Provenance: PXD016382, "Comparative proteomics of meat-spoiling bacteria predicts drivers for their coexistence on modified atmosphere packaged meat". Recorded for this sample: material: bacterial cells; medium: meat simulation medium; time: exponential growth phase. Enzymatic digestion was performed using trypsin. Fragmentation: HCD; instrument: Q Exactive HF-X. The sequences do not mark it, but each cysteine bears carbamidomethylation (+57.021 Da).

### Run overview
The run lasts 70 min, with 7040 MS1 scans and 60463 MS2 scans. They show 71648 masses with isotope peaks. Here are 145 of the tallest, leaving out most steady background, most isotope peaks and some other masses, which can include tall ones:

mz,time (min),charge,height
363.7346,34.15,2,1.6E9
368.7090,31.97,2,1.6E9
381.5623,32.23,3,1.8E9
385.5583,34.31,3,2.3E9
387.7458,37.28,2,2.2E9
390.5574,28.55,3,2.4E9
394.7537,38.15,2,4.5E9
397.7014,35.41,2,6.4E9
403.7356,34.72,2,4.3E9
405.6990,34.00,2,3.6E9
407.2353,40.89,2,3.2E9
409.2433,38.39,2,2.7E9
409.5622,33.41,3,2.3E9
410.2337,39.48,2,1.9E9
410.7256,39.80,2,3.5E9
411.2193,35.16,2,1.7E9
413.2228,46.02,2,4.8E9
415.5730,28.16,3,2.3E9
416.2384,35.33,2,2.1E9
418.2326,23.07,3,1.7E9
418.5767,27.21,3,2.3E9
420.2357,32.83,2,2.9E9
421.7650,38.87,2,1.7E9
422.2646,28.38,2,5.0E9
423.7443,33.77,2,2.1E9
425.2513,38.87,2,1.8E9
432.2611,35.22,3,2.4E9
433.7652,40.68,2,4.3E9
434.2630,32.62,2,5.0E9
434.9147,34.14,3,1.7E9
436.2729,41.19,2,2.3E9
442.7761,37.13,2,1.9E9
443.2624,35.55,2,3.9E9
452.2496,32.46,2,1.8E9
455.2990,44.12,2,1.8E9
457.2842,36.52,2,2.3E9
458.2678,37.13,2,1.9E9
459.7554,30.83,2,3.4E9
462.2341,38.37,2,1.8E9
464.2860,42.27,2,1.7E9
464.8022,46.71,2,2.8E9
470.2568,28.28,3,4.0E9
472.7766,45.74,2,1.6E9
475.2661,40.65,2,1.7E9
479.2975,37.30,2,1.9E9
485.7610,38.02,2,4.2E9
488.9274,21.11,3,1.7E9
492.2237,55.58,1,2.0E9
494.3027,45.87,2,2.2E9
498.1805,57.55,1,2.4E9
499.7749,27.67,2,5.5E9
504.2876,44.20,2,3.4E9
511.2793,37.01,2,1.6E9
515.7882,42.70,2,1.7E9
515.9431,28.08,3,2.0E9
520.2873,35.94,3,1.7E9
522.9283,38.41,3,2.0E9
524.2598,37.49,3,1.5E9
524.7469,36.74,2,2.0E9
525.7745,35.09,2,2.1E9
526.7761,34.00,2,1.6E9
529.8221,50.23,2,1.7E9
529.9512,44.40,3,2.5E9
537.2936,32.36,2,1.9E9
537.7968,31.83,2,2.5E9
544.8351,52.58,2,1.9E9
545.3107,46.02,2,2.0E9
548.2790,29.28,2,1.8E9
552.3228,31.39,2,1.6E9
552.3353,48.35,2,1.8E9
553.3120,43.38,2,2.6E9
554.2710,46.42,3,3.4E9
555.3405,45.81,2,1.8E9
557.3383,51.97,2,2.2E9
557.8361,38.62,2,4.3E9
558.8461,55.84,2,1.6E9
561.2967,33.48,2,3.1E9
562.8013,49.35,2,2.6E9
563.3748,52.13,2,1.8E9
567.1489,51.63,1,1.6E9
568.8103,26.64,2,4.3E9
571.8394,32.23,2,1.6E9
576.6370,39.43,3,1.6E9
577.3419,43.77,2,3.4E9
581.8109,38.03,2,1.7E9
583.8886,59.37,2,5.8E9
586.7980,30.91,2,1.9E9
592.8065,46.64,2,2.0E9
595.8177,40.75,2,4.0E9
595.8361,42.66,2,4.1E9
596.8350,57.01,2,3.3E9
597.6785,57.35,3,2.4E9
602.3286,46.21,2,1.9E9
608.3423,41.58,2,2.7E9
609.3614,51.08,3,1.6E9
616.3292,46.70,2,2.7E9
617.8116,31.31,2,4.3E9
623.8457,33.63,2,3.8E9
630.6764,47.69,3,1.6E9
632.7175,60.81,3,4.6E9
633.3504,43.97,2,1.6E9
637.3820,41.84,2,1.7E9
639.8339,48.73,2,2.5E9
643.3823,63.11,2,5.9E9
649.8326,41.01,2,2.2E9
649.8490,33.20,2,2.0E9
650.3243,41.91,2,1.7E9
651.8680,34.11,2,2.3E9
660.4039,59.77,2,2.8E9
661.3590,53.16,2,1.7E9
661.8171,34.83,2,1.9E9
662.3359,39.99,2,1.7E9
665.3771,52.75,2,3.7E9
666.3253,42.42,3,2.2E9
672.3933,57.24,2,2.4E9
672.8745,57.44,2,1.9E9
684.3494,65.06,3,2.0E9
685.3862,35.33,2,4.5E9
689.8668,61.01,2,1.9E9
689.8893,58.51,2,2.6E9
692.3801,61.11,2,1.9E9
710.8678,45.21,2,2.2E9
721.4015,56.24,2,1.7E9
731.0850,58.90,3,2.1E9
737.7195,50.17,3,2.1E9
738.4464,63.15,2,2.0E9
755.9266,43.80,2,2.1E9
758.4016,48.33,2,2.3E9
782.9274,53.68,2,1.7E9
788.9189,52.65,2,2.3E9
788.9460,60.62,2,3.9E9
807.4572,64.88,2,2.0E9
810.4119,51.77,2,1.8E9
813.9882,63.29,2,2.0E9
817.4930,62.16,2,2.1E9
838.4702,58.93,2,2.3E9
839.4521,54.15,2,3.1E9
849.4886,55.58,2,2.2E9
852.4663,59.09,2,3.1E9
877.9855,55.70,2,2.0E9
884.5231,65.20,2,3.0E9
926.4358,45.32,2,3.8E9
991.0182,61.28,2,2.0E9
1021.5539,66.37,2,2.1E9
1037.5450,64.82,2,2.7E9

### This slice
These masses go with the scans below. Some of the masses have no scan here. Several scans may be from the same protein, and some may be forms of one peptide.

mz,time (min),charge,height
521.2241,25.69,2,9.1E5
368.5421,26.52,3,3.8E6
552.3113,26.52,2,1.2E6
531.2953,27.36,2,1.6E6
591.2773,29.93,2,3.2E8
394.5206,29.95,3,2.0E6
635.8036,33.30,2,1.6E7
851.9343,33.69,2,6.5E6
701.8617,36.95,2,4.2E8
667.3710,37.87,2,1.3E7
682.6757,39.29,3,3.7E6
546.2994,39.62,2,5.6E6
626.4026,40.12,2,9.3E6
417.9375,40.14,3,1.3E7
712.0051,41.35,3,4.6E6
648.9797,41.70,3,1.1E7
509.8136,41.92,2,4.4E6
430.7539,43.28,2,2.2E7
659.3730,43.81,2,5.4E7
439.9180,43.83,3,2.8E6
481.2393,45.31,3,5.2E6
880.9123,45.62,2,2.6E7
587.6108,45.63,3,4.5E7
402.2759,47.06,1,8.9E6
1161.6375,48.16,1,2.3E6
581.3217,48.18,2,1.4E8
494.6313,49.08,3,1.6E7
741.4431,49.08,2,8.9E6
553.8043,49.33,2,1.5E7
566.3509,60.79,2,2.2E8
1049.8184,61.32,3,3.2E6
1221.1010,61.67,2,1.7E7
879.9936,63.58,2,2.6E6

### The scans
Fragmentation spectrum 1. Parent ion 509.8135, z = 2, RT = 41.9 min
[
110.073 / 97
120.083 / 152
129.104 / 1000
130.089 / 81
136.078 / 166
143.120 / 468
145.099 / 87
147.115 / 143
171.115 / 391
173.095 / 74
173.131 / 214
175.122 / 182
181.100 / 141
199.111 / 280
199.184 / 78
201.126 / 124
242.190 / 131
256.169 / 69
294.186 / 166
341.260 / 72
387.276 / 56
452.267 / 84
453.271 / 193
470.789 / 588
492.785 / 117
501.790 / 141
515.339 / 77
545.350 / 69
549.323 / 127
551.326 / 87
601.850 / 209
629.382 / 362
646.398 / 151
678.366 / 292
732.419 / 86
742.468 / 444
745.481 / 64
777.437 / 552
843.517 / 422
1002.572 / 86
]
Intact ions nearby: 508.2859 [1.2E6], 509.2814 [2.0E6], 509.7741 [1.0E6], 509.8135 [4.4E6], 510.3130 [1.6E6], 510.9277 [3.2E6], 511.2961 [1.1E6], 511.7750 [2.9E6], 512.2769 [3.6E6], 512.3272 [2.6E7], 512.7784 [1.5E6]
Ion assignments: {"175.122": "y1+", "549.323": "y5+", "678.366": "y6+", "777.437": "y7+", "453.271": "y8++", "242.190": "b2+", "341.260": "b3+", "120.083": "imm F"}
Suggested sequence: IKVEAVFGR
Chance of being right: 99%
Protein: RNA helicase (deaD, A0A1D2KMV1)

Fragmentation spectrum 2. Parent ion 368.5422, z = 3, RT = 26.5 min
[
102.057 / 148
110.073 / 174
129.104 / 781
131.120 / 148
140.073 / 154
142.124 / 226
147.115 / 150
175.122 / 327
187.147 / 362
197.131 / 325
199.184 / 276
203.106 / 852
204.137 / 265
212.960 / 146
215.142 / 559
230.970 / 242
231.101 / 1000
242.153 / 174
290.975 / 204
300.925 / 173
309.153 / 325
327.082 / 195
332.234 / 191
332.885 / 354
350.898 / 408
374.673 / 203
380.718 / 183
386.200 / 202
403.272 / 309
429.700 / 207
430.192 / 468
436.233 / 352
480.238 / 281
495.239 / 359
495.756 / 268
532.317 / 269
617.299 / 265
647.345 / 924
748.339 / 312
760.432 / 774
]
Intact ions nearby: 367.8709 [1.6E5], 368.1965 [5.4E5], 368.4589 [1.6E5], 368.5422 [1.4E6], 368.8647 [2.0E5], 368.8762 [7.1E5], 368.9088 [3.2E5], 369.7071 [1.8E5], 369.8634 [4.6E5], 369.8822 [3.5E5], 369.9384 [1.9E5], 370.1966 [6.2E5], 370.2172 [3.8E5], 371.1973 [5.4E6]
Ion assignments: {"147.115": "y1+", "204.137": "y2+", "332.234": "y3+", "403.272": "y4+", "532.317": "y5+", "647.345": "y6+", "760.432": "y7+", "380.718": "y7++", "215.142": "b2+", "129.104": "y1-H2O+", "436.233": "y8-H2O++", "197.131": "b2-H2O+", "187.147": "a2+", "102.057": "imm E"}
Suggested sequence: ITEIDEAKGK
Chance of being right: 99%
Protein: Transcription termination/antitermination protein NusG (nusG, A0A1D2L4X2)

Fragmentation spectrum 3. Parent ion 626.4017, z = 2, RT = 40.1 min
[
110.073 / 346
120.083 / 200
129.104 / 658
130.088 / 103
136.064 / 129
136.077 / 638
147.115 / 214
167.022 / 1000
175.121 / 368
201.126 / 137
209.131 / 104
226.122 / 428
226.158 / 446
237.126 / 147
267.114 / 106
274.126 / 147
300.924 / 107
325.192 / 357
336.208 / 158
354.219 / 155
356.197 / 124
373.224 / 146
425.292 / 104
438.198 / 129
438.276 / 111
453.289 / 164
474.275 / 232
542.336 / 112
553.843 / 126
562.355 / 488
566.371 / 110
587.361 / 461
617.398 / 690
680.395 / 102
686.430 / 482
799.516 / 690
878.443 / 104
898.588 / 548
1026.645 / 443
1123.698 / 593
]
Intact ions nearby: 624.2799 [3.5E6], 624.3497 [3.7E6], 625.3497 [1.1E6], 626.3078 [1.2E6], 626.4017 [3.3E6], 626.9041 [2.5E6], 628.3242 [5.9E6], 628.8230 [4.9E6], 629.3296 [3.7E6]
Ion assignments: {"175.121": "y1+", "373.224": "y3+", "474.275": "y4+", "587.361": "y5+", "686.430": "y6+", "799.516": "y7+", "898.588": "y8+", "1026.645": "y9+", "1123.698": "y10+", "562.355": "y10++", "226.158": "b2+", "354.219": "b3+", "453.289": "b4+", "566.371": "b5+", "356.197": "y3-NH3+", "553.843": "y10-NH3++", "209.131": "b2-NH3+", "336.208": "b3-H2O+", "425.292": "a4+", "617.398": "parent-H2O++", "226.122": "int. PQ", "325.192": "int. PQV", "438.276": "int. PQVL"}
Suggested sequence: KPQVLVLTPTR
Chance of being right: 99%
Protein: RNA helicase (deaD, A0A1D2KMV1)

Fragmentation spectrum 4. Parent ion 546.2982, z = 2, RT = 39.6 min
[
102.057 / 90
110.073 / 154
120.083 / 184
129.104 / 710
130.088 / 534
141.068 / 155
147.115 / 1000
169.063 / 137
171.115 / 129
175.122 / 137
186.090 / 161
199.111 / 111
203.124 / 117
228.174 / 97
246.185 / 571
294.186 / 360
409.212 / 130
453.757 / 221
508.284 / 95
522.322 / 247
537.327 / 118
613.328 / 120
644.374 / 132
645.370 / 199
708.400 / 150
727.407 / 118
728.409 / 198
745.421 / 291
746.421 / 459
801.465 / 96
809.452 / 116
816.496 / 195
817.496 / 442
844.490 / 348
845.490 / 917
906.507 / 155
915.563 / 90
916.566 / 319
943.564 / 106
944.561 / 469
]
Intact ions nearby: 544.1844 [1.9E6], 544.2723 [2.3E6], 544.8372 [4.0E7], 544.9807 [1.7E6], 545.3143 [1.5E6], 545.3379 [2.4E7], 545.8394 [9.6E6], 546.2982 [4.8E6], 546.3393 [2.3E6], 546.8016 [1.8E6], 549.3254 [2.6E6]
Ion assignments: {"147.115": "y1+", "294.186": "y2+", "409.212": "y3+", "508.284": "y4+", "708.400": "y6+", "809.452": "y7+", "906.507": "y8+", "453.757": "y8++", "186.090": "b2+", "129.104": "y1-H2O+", "130.088": "y1-NH3+", "169.063": "b2-NH3+", "613.328": "int. PTTVVN[Deamidated]", "120.083": "imm F"}
Suggested sequence: ANPTTVVN[Deamidated]FK
Chance of being right: 99%
Protein: DUF2187 domain-containing protein (BTBSAS_40124, A0A1D2K490)

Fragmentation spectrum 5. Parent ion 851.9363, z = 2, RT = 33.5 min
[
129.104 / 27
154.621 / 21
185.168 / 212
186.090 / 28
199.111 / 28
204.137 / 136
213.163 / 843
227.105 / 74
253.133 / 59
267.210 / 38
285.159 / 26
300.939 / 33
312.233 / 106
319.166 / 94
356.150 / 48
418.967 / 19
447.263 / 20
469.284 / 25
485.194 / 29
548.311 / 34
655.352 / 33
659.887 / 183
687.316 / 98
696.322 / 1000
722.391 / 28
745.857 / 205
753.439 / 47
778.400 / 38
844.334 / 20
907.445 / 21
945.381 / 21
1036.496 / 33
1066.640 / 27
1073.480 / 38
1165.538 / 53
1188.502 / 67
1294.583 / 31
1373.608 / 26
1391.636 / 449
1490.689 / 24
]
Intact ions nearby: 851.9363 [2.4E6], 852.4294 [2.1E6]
Ion assignments: {"204.137": "y2+", "319.166": "y3+", "447.263": "y4+", "548.311": "y5+", "778.400": "y7+", "907.445": "y8+", "1036.496": "y9+", "1165.538": "y10+", "1294.583": "y11+", "1391.636": "y12+", "696.322": "y12++", "745.857": "y13++", "213.163": "b2+", "312.233": "b3+", "129.104": "y1-H2O+", "687.316": "y12-H2O++", "185.168": "a2+", "199.111": "int. PE-CO", "227.105": "int. PE", "356.150": "int. PEE", "485.194": "int. PEEE"}
Suggested sequence: VLVPEEEETETKN[Deamidated]GK
Chance of being right: 99%
Protein: Transcription termination/antitermination protein NusG (nusG, A0A1D2L4X2)

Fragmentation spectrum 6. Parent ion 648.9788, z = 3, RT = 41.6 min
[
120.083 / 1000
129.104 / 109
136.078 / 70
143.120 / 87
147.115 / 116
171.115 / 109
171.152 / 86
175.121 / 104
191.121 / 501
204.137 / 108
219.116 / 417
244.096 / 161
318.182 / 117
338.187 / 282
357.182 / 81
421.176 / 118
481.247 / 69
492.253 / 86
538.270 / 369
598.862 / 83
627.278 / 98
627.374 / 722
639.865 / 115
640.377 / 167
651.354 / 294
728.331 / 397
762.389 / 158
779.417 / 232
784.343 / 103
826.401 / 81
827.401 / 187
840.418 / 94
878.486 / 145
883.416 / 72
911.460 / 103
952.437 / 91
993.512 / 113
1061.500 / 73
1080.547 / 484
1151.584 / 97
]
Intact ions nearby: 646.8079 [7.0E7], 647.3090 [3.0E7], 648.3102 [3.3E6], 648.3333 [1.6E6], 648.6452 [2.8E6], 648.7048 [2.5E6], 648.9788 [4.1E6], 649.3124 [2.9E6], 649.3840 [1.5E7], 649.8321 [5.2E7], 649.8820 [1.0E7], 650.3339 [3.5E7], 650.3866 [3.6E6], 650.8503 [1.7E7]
Ion assignments: {"175.121": "y1+", "338.187": "y2+", "627.278": "y5+", "728.331": "y6+", "827.401": "y7+", "1061.500": "y9+", "784.343": "b7+", "883.416": "b8+", "952.437": "b9-H2O+", "120.083": "imm F", "136.078": "imm Y"}
Suggested sequence: FENHGQAVSFVTSSDYR at M+1
Chance of being right: 90%
Protein: RNA helicase (deaD, A0A1D2KMV1)

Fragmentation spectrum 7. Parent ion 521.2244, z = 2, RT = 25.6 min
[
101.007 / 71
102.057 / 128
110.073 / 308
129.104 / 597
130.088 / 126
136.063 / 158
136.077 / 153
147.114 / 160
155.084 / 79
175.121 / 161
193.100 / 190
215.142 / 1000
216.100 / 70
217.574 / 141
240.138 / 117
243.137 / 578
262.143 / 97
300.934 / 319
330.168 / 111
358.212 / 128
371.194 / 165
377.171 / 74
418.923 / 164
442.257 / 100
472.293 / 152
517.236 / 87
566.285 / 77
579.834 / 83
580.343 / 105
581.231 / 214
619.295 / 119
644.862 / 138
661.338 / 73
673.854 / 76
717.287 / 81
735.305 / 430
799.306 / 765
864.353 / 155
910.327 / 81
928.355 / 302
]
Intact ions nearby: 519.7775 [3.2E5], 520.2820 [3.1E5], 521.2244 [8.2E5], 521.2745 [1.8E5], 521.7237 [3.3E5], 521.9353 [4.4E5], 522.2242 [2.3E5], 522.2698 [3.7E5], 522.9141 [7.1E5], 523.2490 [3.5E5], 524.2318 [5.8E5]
Ion assignments: {"147.114": "y1+", "262.143": "y2+", "377.171": "y3+", "581.231": "y5+", "799.306": "y7+", "928.355": "y8+", "243.137": "b2+", "330.168": "b3+", "129.104": "y1-H2O+", "130.088": "y1-NH3+", "735.305": "y7-CH4SO+", "864.353": "y8-CH4SO+", "215.142": "a2+", "102.057": "imm E"}
Suggested sequence: IESMGM[Oxidation]DDK
Chance of being right: 98%
Protein: Transcription termination/antitermination protein NusG (nusG, A0A1D2L4X2)

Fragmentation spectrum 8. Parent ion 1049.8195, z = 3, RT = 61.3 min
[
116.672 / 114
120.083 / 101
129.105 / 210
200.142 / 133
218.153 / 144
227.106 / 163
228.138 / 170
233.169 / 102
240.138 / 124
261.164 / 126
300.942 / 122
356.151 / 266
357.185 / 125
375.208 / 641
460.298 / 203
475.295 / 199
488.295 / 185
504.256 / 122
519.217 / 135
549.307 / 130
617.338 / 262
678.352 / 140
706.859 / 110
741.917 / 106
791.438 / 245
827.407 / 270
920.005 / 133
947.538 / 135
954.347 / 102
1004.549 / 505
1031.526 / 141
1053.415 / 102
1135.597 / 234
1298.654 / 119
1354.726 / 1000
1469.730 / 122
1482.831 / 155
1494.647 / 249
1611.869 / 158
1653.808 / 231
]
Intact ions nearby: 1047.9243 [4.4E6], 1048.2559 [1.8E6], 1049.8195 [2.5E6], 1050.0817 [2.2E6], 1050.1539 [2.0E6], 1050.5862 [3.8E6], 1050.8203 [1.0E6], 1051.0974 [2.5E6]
Ion assignments: no assignments
Suggested sequence: no reliable match

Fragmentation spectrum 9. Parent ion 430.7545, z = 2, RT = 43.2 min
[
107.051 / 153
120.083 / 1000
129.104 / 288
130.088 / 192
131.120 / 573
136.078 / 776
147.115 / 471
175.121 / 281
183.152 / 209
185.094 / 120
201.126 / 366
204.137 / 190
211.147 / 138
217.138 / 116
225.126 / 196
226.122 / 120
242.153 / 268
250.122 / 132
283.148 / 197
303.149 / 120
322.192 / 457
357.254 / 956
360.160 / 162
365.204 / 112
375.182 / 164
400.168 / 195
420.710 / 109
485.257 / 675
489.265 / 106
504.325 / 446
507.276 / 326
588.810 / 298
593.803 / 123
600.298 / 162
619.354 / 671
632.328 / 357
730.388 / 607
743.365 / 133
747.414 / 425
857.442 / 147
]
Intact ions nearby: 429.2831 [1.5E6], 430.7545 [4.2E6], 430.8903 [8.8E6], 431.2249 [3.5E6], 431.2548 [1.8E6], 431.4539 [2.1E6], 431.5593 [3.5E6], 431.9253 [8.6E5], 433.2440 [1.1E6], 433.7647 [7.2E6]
Ion assignments: {"147.115": "y1+", "357.254": "y3+", "504.325": "y4+", "619.354": "y5+", "747.414": "y6+", "242.153": "b2+", "129.104": "y1-H2O+", "130.088": "y1-NH3+", "730.388": "y6-NH3+", "365.204": "y6-H2O++", "225.126": "b2-NH3+", "183.152": "int. PI-CO", "211.147": "int. PI", "360.160": "int. DFP", "120.083": "imm F"}
Suggested sequence: LQDFPIK
Chance of being right: 99%
Protein: RNA helicase (deaD, A0A1D2KMV1)

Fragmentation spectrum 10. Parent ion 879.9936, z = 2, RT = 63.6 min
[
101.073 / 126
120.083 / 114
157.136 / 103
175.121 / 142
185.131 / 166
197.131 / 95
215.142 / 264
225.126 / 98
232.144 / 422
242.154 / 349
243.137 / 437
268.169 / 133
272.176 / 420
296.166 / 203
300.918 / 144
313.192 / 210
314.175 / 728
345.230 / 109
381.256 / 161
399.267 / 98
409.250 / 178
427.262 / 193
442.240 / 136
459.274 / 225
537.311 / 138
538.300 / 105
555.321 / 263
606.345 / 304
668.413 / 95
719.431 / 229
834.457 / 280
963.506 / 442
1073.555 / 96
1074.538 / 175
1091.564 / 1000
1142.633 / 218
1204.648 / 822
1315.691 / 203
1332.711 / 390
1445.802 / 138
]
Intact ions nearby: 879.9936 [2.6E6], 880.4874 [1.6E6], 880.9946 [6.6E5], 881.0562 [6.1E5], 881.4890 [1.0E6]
Ion assignments: {"175.121": "y1+", "232.144": "y2+", "345.230": "y3+", "459.274": "y4+", "606.345": "y5+", "719.431": "y6+", "834.457": "y7+", "963.506": "y8+", "1091.564": "y9+", "1204.648": "y10+", "1332.711": "y11+", "1445.802": "y12+", "243.137": "b2+", "314.175": "b3+", "427.262": "b4+", "555.321": "b5+", "668.413": "b6+", "1073.555": "y9-H2O+", "1074.538": "y9-NH3+", "1315.691": "y11-NH3+", "225.126": "b2-H2O+", "296.166": "b3-H2O+", "409.250": "b4-H2O+", "537.311": "b5-H2O+", "538.300": "b5-NH3+", "215.142": "a2+", "399.267": "a4+", "157.136": "int. LA-CO", "185.131": "int. LA", "242.154": "int. LQ", "313.192": "int. ALQ", "101.073": "imm Q", "120.083": "imm F"}
Suggested sequence: ELALQIQEDIFNIGR
Chance of being right: 90%
Protein: RNA helicase (deaD, A0A1D2KMV1)

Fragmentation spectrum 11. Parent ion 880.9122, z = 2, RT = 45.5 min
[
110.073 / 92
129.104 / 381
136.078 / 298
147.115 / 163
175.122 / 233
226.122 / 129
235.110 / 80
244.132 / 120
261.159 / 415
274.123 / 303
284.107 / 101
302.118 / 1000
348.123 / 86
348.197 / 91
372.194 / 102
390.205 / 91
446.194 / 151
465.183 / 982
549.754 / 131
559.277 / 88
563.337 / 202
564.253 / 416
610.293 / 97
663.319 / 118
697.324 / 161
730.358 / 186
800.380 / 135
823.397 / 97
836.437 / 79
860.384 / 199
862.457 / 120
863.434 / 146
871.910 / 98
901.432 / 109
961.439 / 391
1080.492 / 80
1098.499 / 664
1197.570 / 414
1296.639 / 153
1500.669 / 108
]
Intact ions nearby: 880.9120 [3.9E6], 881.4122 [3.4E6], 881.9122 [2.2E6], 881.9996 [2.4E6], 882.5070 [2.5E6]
Ion assignments: {"147.115": "y1+", "261.159": "y2+", "390.205": "y3+", "610.293": "y5+", "697.324": "y6+", "860.384": "y7+", "961.439": "y8+", "1098.499": "y9+", "549.754": "y9++", "1197.570": "y10+", "1296.639": "y11+", "730.358": "y12++", "823.397": "y13++", "302.118": "b2+", "465.183": "b3+", "564.253": "b4+", "663.319": "b5+", "800.380": "b6+", "901.432": "b7+", "1500.669": "b12+", "129.104": "y1-H2O+", "244.132": "y2-NH3+", "372.194": "y3-H2O+", "1080.492": "y9-H2O+", "284.107": "b2-H2O+", "274.123": "a2+", "871.910": "parent-H2O++", "110.073": "imm H", "136.078": "imm Y"}
Suggested sequence: DWYVVHTYSGYENK
Chance of being right: 99%
Protein: Transcription termination/antitermination protein NusG (nusG, A0A1D2L4X2)

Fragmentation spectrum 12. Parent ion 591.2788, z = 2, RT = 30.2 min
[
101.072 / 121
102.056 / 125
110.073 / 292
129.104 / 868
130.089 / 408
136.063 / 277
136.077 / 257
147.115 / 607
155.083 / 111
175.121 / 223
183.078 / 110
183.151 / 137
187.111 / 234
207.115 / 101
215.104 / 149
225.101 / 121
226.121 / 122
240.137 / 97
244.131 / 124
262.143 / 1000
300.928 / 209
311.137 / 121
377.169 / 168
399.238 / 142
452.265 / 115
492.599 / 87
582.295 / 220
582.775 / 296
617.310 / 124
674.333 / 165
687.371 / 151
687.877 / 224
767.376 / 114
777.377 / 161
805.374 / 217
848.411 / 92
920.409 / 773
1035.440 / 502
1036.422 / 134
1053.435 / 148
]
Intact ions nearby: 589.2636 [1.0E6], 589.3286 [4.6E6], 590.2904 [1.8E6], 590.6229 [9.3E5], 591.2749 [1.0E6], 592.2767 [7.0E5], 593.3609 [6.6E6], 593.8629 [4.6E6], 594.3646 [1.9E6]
Against scan 7, the neutral mass is about 140.11 Da heavier. Shared peaks include that scan's y1+, y2+ and y3+.
Ion assignments: {"147.115": "y1+", "262.143": "y2+", "377.169": "y3+", "399.238": "b3+", "617.310": "b5+", "674.333": "b6+", "805.374": "b7+", "920.409": "b8+", "1035.440": "b9+", "129.104": "y1-H2O+", "130.089": "y1-NH3+", "244.131": "y2-H2O+", "777.377": "a7+", "102.056": "imm E"}
Suggested sequence: RIESMGMDDK
Chance of being right: 99%
Protein: Transcription termination/antitermination protein NusG (nusG, A0A1D2L4X2)

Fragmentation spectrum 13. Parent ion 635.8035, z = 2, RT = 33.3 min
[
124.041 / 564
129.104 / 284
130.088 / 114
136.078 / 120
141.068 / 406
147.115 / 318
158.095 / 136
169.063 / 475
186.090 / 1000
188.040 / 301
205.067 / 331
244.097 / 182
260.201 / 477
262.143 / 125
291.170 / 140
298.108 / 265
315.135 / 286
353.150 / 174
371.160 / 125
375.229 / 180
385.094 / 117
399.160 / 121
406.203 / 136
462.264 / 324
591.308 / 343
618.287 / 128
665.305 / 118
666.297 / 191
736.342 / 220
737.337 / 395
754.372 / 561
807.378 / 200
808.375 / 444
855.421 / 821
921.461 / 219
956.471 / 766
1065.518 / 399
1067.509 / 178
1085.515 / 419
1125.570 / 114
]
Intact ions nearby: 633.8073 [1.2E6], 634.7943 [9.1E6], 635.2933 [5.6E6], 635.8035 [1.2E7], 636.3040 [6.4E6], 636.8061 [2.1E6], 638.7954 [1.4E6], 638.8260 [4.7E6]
Ion assignments: {"147.115": "y1+", "260.201": "y2+", "375.229": "y3+", "462.264": "y4+", "591.308": "y5+", "754.372": "y6+", "855.421": "y7+", "956.471": "y8+", "1085.515": "y9+", "186.090": "b2+", "315.135": "b3+", "129.104": "y1-H2O+", "130.088": "y1-NH3+", "1067.509": "y9-H2O+", "169.063": "b2-NH3+", "298.108": "b3-NH3+", "399.160": "b4-NH3+", "158.095": "a2+", "244.097": "int. NE", "136.078": "imm Y"}
Suggested sequence: ANETTYESDLK
Chance of being right: 99%
Protein: RNA helicase (deaD, A0A1D2KMV1)
Further peaks fit a co-eluting peptide: GM[Oxidation]GSLAAMENGSK (2+), giving b2+ 205.067, y3+ 291.170, y6+ 665.305, y7+ 736.342, y8+ 807.378

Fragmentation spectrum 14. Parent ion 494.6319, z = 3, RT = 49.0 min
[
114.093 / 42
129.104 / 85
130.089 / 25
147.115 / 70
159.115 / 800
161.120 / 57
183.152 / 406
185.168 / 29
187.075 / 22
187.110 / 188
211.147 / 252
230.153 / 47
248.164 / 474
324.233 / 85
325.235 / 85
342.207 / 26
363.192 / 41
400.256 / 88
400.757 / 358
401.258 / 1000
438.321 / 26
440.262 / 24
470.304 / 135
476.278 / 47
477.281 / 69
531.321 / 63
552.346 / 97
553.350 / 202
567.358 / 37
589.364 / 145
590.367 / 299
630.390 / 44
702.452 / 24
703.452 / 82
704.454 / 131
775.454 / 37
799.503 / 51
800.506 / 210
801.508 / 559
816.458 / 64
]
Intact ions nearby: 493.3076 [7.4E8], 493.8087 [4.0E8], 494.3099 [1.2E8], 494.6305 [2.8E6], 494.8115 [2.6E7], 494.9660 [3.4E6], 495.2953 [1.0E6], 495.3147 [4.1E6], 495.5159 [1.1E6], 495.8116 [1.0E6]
Ion assignments: {"147.115": "y1+", "531.321": "y5+", "630.390": "y6+", "816.458": "y8+", "470.304": "b4+", "567.358": "b5+", "129.104": "y1-H2O+", "130.089": "y1-NH3+", "230.153": "a2+"}
Suggested sequence: KEIVPVGEVGDLVK
Chance of being right: 90%
Protein: DUF2187 domain-containing protein (BTBSAS_40124, A0A1D2K490)
Further peaks fit a co-eluting peptide: SVPILLDTK (2+), giving b2+ 187.110, y2+ 248.164, y3+ 363.192, y4+ 476.278, y5+ 589.364, y6+ 702.452, y7+ 799.503

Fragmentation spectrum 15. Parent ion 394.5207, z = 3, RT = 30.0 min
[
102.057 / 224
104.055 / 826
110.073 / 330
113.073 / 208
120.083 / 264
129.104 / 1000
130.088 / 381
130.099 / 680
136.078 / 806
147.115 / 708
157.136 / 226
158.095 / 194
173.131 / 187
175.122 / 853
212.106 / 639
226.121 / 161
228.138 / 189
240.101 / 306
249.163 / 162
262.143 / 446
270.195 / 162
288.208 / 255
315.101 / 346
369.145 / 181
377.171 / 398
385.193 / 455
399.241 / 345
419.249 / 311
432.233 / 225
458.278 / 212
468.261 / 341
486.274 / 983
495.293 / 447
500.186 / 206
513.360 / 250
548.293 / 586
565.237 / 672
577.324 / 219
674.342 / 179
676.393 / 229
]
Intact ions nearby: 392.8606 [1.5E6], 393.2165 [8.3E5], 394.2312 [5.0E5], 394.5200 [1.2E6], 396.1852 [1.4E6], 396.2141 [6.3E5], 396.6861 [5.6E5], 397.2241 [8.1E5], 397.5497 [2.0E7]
Same neutral mass as scan 12, in a different charge state and at about the same time. The peaks in common include scan 12's b3+, b6+, y1+, y2+ and y3+.
Ion assignments: {"147.115": "y1+", "262.143": "y2+", "377.171": "y3+", "565.237": "y5+", "270.195": "b2+", "399.241": "b3+", "486.274": "b4+", "674.342": "b6+", "129.104": "y1-H2O+", "130.088": "y1-NH3+", "468.261": "b4-H2O+", "458.278": "a4+", "102.057": "imm E", "104.055": "imm M"}
Suggested sequence: RIESMGMDDK
Chance of being right: 99%
Protein: Transcription termination/antitermination protein NusG (nusG, A0A1D2L4X2)

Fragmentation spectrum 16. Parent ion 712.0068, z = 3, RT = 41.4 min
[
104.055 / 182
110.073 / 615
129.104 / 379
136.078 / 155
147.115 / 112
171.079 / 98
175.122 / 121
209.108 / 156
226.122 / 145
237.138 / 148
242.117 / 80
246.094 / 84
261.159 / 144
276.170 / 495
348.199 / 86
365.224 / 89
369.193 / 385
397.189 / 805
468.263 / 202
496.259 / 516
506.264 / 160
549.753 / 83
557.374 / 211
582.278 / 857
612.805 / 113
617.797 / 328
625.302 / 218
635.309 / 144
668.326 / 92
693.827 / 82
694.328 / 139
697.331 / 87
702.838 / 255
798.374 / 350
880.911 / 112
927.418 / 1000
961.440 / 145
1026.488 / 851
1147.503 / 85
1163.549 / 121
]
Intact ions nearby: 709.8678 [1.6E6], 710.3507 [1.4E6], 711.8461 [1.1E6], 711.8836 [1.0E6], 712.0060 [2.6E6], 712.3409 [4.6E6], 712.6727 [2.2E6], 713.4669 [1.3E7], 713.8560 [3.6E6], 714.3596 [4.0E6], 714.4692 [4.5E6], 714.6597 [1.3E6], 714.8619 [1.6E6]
Relative to scan 11, the neutral mass is about 373.19 Da heavier. Recurring here: scan 11's y1+, y2+, y6+, y8+ and y9++.
Ion assignments: {"147.115": "y1+", "261.159": "y2+", "697.331": "y6+", "961.440": "y8+", "549.753": "y9++", "880.911": "y14++", "668.326": "y16+++", "246.094": "b2+", "129.104": "y1-H2O+", "104.055": "imm M", "110.073": "imm H", "136.078": "imm Y"}
Suggested sequence: MNKDWYVVHTYSGYENK
Chance of being right: 90%
Protein: Transcription termination/antitermination protein NusG (nusG, A0A1D2L4X2)

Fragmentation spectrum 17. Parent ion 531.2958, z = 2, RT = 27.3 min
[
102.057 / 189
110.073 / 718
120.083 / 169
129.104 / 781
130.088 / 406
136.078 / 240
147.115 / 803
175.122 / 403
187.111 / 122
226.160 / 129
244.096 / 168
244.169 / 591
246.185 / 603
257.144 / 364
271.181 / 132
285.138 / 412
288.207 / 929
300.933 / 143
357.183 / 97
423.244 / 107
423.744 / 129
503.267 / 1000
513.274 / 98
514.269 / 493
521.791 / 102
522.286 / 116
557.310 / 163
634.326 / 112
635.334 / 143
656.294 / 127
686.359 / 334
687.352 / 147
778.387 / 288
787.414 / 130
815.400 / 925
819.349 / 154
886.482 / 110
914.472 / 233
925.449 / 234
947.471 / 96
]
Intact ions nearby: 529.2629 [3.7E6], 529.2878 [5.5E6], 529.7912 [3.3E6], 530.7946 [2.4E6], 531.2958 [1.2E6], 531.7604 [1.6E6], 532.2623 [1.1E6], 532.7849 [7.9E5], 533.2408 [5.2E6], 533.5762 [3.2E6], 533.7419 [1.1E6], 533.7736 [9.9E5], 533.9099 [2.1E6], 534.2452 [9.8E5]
Ion assignments: {"147.115": "y1+", "246.185": "y2+", "557.310": "b5+", "686.359": "b6+", "815.400": "b7+", "914.472": "b8+", "129.104": "y1-H2O+", "130.088": "y1-NH3+", "521.791": "parent-H2O++", "102.057": "imm E"}
Suggested sequence: RESAIEEVK at M+1
Chance of being right: 99%
Protein: DUF2187 domain-containing protein (BTBSAS_40124, A0A1D2K490)

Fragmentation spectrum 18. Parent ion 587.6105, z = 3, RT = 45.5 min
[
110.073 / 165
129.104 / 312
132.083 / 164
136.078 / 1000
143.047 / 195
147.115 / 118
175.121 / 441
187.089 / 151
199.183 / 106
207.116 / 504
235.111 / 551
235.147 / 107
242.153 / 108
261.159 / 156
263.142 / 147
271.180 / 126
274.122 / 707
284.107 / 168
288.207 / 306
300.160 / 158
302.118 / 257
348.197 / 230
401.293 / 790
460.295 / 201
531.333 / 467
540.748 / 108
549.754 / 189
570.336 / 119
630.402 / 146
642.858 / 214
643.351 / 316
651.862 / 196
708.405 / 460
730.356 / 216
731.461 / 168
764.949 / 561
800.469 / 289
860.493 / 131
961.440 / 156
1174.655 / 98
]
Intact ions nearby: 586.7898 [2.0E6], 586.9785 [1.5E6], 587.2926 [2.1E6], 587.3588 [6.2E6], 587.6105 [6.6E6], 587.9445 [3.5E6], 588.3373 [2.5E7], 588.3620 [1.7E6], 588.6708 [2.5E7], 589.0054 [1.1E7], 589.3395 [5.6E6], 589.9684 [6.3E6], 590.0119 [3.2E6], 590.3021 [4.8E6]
The same neutral mass as scan 11, in a different charge state and at about the same time. Recurring here: scan 11's b2+, y1+, y2+, y8+, y9++ and y12++.
Ion assignments: {"147.115": "y1+", "261.159": "y2+", "961.440": "y8+", "549.754": "y9++", "730.356": "y12++", "302.118": "b2+", "129.104": "y1-H2O+", "187.089": "y3-NH3++", "540.748": "y9-H2O++", "284.107": "b2-H2O+", "274.122": "a2+", "110.073": "imm H", "136.078": "imm Y"}
Suggested sequence: DWYVVHTYSGYENK
Chance of being right: 90%
Protein: Transcription termination/antitermination protein NusG (nusG, A0A1D2L4X2)

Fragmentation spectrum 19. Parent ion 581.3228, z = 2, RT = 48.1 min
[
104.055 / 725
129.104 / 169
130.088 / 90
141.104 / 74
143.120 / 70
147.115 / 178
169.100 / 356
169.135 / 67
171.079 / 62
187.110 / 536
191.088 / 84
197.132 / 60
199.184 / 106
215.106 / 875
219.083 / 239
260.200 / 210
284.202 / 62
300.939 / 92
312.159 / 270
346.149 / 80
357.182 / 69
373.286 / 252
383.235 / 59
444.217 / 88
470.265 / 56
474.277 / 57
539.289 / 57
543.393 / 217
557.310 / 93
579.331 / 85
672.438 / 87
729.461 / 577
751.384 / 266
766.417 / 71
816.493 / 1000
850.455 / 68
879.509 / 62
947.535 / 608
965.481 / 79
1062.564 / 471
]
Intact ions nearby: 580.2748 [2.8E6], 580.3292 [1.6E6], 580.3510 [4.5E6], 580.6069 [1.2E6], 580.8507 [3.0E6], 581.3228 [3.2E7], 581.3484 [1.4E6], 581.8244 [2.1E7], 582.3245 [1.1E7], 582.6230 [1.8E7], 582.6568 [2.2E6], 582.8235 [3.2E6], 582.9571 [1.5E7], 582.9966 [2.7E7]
Ion assignments: {"147.115": "y1+", "260.200": "y2+", "373.286": "y3+", "543.393": "y5+", "672.438": "y6+", "729.461": "y7+", "816.493": "y8+", "947.535": "y9+", "1062.564": "y10+", "215.106": "b2+", "346.149": "b3+", "129.104": "y1-H2O+", "130.088": "y1-NH3+", "187.110": "a2+", "191.088": "int. MS-CO", "219.083": "int. MS", "284.202": "int. GII", "357.182": "int. GEGI", "104.055": "imm M"}
Suggested sequence: VDMSGEGIILK
Chance of being right: 99%
Protein: DUF2187 domain-containing protein (BTBSAS_40124, A0A1D2K490)

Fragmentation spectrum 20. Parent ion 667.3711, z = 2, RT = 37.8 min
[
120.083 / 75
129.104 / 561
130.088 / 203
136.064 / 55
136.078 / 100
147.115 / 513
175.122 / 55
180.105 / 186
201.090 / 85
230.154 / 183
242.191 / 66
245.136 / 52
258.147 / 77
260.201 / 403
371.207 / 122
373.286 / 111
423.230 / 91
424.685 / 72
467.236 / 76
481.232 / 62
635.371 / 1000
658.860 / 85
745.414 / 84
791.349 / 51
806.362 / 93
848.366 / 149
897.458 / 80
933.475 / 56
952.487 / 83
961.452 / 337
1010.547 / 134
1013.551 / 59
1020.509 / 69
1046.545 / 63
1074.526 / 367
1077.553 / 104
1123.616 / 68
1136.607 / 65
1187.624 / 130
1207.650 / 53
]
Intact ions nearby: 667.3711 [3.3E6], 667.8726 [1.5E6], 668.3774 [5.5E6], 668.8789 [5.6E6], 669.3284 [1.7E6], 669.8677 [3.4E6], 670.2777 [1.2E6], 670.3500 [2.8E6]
Compared with scan 19, this peptide measures about 172.10 Da heavier. The peaks in common include that scan's y1+, y2+ and y3+.
Ion assignments: {"147.115": "y1+", "260.201": "y2+", "373.286": "y3+", "371.207": "b3+", "791.349": "b7+", "848.366": "b8+", "424.685": "b8++", "961.452": "b9+", "481.232": "b9++", "1074.526": "b10+", "1187.624": "b11+", "129.104": "y1-H2O+", "130.088": "y1-NH3+", "242.191": "y2-H2O+", "897.458": "b9-CH4SO+", "1046.545": "a10+", "635.371": "parent-CH4SO++", "658.860": "parent-NH3++"}
Suggested sequence: RVDM[Oxidation]SGEGIILK
Chance of being right: 99%
Protein: DUF2187 domain-containing protein (BTBSAS_40124, A0A1D2K490)

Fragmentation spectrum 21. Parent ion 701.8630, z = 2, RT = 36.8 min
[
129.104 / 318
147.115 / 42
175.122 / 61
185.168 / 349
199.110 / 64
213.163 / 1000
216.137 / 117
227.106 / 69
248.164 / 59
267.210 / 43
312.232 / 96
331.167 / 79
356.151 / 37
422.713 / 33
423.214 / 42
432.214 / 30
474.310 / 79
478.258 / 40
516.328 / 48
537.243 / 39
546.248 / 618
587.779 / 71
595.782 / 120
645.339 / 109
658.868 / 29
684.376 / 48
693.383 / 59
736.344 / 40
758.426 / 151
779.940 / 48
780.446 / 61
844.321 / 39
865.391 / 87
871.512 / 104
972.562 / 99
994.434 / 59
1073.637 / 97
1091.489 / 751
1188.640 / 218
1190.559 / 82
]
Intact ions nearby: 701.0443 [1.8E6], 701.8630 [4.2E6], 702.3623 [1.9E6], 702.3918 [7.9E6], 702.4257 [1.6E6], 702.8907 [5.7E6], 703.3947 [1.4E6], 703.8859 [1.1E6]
Against scan 5, the neutral mass is about 300.15 Da lighter. Recurring here: that scan's b2+ and b3+. Shifted by that mass: that scan's y4+ to 147.115 (y1+ here), y5+ to 248.164 (y2+ here), y7+ to 478.258 (y4+ here), y9+ to 736.344 (y6+ here), y10+ to 865.391 (y7+ here).
Ion assignments: {"147.115": "y1+", "248.164": "y2+", "478.258": "y4+", "736.344": "y6+", "865.391": "y7+", "994.434": "y8+", "1091.489": "y9+", "546.248": "y9++", "1190.559": "y10+", "595.782": "y10++", "213.163": "b2+", "312.232": "b3+", "129.104": "y1-H2O+", "537.243": "y9-H2O++", "185.168": "a2+", "199.110": "int. PE-CO", "227.106": "int. PE", "356.151": "int. PEE"}
Suggested sequence: VLVPEEEETETK
Chance of being right: 99%
Protein: Transcription termination/antitermination protein NusG (nusG, A0A1D2L4X2)

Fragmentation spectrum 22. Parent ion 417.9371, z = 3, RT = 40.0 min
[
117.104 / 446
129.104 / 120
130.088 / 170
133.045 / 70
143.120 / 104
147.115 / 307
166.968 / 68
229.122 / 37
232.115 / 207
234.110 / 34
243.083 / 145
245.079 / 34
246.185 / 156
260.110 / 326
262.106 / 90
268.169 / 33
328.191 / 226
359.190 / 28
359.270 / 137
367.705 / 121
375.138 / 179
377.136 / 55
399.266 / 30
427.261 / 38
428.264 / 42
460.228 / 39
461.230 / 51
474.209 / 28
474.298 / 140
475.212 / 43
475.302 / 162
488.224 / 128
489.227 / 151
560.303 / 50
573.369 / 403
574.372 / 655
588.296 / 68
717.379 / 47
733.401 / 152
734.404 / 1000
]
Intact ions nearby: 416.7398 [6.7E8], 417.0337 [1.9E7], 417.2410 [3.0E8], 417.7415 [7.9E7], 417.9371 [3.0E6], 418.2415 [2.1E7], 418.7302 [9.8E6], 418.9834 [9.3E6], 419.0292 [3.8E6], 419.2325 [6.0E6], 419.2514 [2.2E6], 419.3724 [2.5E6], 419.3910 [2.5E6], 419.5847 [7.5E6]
Ion assignments: no assignments
Suggested sequence: no peptide assigned

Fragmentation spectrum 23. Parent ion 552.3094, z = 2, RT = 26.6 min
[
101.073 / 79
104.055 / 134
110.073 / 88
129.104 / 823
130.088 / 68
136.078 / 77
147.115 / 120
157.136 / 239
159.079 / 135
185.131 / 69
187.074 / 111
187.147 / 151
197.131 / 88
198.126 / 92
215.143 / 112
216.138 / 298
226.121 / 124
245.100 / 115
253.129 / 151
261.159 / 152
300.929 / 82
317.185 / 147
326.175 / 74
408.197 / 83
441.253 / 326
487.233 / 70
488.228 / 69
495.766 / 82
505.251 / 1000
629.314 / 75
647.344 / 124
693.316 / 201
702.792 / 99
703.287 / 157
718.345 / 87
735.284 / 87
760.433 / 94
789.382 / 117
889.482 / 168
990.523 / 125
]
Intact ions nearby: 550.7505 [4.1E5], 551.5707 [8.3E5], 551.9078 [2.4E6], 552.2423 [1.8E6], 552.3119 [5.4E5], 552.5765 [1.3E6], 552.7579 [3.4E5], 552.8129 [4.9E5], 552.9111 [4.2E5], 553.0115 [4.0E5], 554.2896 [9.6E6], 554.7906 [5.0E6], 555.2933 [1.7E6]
The same neutral mass as scan 2, in a different charge state and at about the same time. Shared peaks include scan 2's b2+, y1+, y6+ and y7+.
Ion assignments: {"147.115": "y1+", "647.344": "y6+", "760.433": "y7+", "889.482": "y8+", "990.523": "y9+", "495.766": "y9++", "215.143": "b2+", "129.104": "y1-H2O+", "130.088": "y1-NH3+", "197.131": "b2-H2O+", "326.175": "b3-H2O+", "187.147": "a2+"}
Suggested sequence: ITEIDEAKGK
Chance of being right: 99%
Protein: Transcription termination/antitermination protein NusG (nusG, A0A1D2L4X2)

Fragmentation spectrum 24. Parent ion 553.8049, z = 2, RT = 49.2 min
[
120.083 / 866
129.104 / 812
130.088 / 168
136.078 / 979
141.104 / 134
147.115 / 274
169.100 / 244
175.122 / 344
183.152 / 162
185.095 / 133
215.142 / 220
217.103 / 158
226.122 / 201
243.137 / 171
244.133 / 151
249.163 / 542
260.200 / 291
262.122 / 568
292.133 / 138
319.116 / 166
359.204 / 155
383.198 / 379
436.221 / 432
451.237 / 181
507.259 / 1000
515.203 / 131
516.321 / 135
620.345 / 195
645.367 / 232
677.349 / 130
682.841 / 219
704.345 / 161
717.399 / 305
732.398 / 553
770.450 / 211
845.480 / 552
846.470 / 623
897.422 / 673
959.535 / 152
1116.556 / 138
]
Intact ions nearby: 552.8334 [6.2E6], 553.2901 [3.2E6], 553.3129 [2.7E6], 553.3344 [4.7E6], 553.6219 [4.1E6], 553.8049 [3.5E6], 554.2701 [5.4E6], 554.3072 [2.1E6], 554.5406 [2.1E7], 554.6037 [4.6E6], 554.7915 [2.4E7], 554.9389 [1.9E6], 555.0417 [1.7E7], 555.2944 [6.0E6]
Ion assignments: {"175.122": "y1+", "516.321": "y4+", "645.367": "y5+", "732.398": "y6+", "845.480": "y7+", "959.535": "y8+", "262.122": "b2+", "120.083": "imm F"}
Suggested sequence: FNLSEEIVR
Chance of being right: 99%
Protein: RNA helicase (deaD, A0A1D2KMV1)

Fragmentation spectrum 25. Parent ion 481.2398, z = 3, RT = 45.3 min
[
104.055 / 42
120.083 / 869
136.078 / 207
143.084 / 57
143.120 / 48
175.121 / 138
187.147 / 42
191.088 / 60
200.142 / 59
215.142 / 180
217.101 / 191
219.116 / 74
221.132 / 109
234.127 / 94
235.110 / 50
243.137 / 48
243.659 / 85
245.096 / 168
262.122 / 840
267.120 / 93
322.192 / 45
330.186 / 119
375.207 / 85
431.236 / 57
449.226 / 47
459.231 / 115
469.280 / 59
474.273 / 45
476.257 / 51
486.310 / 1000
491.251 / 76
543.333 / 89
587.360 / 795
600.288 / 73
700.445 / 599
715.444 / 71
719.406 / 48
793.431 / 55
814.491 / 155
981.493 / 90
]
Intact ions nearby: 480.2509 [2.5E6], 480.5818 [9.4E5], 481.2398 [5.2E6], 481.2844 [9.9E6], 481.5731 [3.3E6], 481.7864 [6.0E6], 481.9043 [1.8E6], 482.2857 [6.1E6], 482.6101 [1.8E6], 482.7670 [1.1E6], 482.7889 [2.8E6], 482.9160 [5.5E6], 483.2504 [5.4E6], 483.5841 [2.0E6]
Ion assignments: {"175.121": "y1+", "322.192": "y2+", "793.431": "y6+", "981.493": "y8+", "491.251": "y8++", "600.288": "y10++", "243.137": "b2+", "215.142": "a2+", "104.055": "imm M", "120.083": "imm F"}
Suggested sequence: IESMGMDDKIFR
Chance of being right: 90%
Protein: Transcription termination/antitermination protein NusG (nusG, A0A1D2L4X2)
Further peaks fit a co-eluting peptide: FNITPITR (2+), giving b2+ 262.122, b3+ 375.207, b4+ 476.257, y4+ 486.310, y5+ 587.360, y6+ 700.445, y7+ 814.491

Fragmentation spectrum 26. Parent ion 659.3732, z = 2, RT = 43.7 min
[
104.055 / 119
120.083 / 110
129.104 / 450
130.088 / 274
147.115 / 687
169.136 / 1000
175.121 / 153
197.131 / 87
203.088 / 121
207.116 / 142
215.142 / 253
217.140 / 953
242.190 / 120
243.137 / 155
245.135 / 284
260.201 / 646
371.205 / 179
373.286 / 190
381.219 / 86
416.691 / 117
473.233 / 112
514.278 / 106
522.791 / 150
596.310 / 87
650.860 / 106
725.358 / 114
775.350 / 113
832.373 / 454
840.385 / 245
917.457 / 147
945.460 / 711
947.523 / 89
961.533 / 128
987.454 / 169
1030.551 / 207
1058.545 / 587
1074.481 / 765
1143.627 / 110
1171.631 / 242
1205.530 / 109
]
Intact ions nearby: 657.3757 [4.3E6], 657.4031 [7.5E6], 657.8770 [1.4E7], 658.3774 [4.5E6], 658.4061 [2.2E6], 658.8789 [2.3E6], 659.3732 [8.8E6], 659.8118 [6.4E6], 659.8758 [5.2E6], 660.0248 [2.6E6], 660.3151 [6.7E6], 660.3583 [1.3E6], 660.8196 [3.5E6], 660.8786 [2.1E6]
Compared with scan 20, the neutral mass is about 16.00 Da lighter. Shared peaks include that scan's b3+, y1+, y2+ and y3+. Moved by the same mass, divided by the ion's charge: scan 20's b7+ to 775.350, b8+ to 832.373, b8++ to 416.691, b9+ to 945.460, b9++ to 473.233.
Ion assignments: {"147.115": "y1+", "260.201": "y2+", "373.286": "y3+", "371.205": "b3+", "775.350": "b7+", "832.373": "b8+", "416.691": "b8++", "945.460": "b9+", "473.233": "b9++", "1058.545": "b10+", "1171.631": "b11+", "129.104": "y1-H2O+", "130.088": "y1-NH3+", "242.190": "y2-H2O+", "1143.627": "y11-H2O+", "1030.551": "a10+", "650.860": "parent-NH3++", "104.055": "imm M"}
Suggested sequence: RVDMSGEGIILK
Chance of being right: 99%
Protein: DUF2187 domain-containing protein (BTBSAS_40124, A0A1D2K490)

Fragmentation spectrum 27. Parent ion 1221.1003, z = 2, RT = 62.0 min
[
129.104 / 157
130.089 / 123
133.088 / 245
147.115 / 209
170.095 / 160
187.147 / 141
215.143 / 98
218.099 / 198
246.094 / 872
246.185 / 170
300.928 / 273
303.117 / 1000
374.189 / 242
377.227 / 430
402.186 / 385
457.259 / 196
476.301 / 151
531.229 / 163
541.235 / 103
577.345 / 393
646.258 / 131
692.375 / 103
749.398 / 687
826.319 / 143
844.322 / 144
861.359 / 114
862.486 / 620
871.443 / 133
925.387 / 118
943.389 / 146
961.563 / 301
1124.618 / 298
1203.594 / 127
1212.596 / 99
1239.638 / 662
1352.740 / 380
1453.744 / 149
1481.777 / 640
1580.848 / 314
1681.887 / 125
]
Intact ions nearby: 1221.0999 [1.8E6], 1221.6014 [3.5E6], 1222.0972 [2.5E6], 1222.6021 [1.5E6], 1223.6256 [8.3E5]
Ion assignments: {"147.115": "y1+", "246.185": "y2+", "377.227": "y3+", "476.301": "y4+", "577.345": "y5+", "692.375": "y6+", "749.398": "y7+", "862.486": "y8+", "1124.618": "y10+", "1239.638": "y11+", "1352.740": "y12+", "1481.777": "y13+", "1580.848": "y14+", "1681.887": "y15+", "246.094": "b2+", "303.117": "b3+", "402.186": "b4+", "531.229": "b5+", "646.258": "b6+", "861.359": "b8+", "129.104": "y1-H2O+", "130.089": "y1-NH3+", "844.322": "b8-NH3+", "943.389": "b9-NH3+", "218.099": "a2+", "374.189": "a4+", "1212.596": "parent-NH3++"}
Suggested sequence: NMGVEDNTVELDYVLGDTVMVK
Chance of being right: 99%
Protein: Transcription termination/antitermination protein NusG (nusG, A0A1D2L4X2)

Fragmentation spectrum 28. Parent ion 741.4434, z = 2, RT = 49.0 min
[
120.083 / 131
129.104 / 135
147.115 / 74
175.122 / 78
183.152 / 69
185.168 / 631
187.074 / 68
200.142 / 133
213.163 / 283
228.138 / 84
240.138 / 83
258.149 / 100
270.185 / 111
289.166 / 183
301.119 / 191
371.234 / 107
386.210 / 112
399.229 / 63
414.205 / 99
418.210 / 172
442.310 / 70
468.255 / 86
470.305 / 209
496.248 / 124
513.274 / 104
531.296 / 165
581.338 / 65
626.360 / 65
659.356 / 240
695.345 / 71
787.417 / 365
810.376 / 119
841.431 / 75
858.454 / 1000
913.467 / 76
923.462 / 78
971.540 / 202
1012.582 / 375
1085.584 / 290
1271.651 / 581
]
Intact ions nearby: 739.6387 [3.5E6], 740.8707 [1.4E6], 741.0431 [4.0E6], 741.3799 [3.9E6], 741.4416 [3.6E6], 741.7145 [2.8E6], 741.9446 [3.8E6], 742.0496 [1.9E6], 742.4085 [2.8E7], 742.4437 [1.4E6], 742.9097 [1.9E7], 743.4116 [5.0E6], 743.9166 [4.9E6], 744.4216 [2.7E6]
Ion assignments: {"147.115": "y1+", "1012.582": "y10+", "258.149": "b2+", "371.234": "b3+", "470.305": "b4+", "129.104": "y1-H2O+", "240.138": "b2-H2O+", "442.310": "a4+"}
Suggested sequence: KEIVPVGEVGDLVK
Chance of being right: 90%
Protein: DUF2187 domain-containing protein (BTBSAS_40124, A0A1D2K490)
Further peaks fit a co-eluting peptide: LVGENIAQQLENR (2+), giving y1+ 175.122, b2+ 213.163, b3+ 270.185, y2+ 289.166, b4+ 399.229, y3+ 418.210, b5+ 513.274, y4+ 531.296, b6+ 626.360, y5+ 659.356, y6+ 787.417, y7+ 858.454, y8+ 971.540, y9+ 1085.584, y11+ 1271.651

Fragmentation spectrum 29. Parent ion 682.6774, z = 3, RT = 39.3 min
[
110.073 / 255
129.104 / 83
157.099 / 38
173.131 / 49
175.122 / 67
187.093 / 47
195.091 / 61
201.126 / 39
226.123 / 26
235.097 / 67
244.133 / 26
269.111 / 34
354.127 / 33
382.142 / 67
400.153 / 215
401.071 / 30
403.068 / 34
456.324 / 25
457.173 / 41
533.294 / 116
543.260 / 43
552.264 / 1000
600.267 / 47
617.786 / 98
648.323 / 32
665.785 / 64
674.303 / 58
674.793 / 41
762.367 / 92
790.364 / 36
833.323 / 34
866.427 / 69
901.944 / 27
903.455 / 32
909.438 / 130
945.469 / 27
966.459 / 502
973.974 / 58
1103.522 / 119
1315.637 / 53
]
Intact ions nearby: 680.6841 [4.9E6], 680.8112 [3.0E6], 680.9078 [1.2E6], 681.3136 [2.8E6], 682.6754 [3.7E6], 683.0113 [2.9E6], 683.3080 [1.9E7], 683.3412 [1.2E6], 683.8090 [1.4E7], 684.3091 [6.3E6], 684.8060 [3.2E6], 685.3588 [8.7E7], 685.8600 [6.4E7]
Ion assignments: {"175.122": "y1+", "790.364": "y6+", "903.455": "y7+", "1315.637": "y11+", "866.427": "y16++", "901.944": "y17++", "945.469": "y18++", "973.974": "y19++", "157.099": "b2+", "244.133": "b3+", "226.123": "b3-H2O+", "129.104": "a2+"}
Suggested sequence: VGSAGSGSKPSPMLDEEIER
Chance of being right: 90%
Protein: Transcription termination/antitermination protein NusG (nusG, A0A1D2L4X2)

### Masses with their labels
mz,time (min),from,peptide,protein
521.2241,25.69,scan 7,IESMGM[Oxidation]DDK,nusG
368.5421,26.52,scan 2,ITEIDEAKGK,nusG
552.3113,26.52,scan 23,ITEIDEAKGK,nusG
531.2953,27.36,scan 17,RESAIEEVK at M+1,DUF2187 domain-containing protein (A0A1D2K490)
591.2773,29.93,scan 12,RIESMGMDDK,nusG
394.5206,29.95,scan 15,RIESMGMDDK,nusG
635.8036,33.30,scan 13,ANETTYESDLK,deaD
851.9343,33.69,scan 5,VLVPEEEETETKN[Deamidated]GK,nusG
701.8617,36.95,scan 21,VLVPEEEETETK,nusG
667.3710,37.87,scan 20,RVDM[Oxidation]SGEGIILK,DUF2187 domain-containing protein (A0A1D2K490)
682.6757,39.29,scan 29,VGSAGSGSKPSPMLDEEIER,nusG
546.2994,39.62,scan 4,ANPTTVVN[Deamidated]FK,DUF2187 domain-containing protein (A0A1D2K490)
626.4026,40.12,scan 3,KPQVLVLTPTR,deaD
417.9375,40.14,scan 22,not assigned,-
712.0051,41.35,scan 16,MNKDWYVVHTYSGYENK,nusG
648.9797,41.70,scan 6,FENHGQAVSFVTSSDYR at M+1,deaD
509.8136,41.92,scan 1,IKVEAVFGR,deaD
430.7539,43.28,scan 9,LQDFPIK,deaD
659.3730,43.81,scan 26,RVDMSGEGIILK,DUF2187 domain-containing protein (A0A1D2K490)
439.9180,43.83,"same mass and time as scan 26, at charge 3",RVDMSGEGIILK,DUF2187 domain-containing protein (A0A1D2K490)
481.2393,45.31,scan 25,IESMGMDDKIFR,nusG
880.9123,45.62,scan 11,DWYVVHTYSGYENK,nusG
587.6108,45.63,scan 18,DWYVVHTYSGYENK,nusG
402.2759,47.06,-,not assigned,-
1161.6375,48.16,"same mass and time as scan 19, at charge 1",VDMSGEGIILK,DUF2187 domain-containing protein (A0A1D2K490)
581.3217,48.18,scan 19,VDMSGEGIILK,DUF2187 domain-containing protein (A0A1D2K490)
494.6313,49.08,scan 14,KEIVPVGEVGDLVK,DUF2187 domain-containing protein (A0A1D2K490)
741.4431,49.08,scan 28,KEIVPVGEVGDLVK,DUF2187 domain-containing protein (A0A1D2K490)
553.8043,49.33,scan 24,FNLSEEIVR,deaD
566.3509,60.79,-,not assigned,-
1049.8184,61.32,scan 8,not assigned,-
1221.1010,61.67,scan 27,NMGVEDNTVELDYVLGDTVMVK,nusG
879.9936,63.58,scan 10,ELALQIQEDIFNIGR,deaD

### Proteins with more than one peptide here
- Scans 1, 3, 6, 9, 10, 13 and 24: 7 peptides of RNA helicase (deaD, A0A1D2KMV1). These scans cover residues 9-17, 72-97, 101-109, 336-352, 464-470 and 479-489 of its 495 residues.
- Scans 2, 5, 7, 11, 12, 15, 16, 18, 21, 23, 25, 27 and 29: 10 peptides of Transcription termination/antitermination protein NusG (nusG, A0A1D2L4X2). These scans cover residues 1-17, 25-52, 89-108, 112-133 and 144-153 of its 177 residues.
- Scans 4, 14, 17, 19, 20, 26 and 28: 5 peptides of DUF2187 domain-containing protein (BTBSAS_40124, A0A1D2K490). These scans cover residues 5-18, 21-32 and 45-63 of its 70 residues.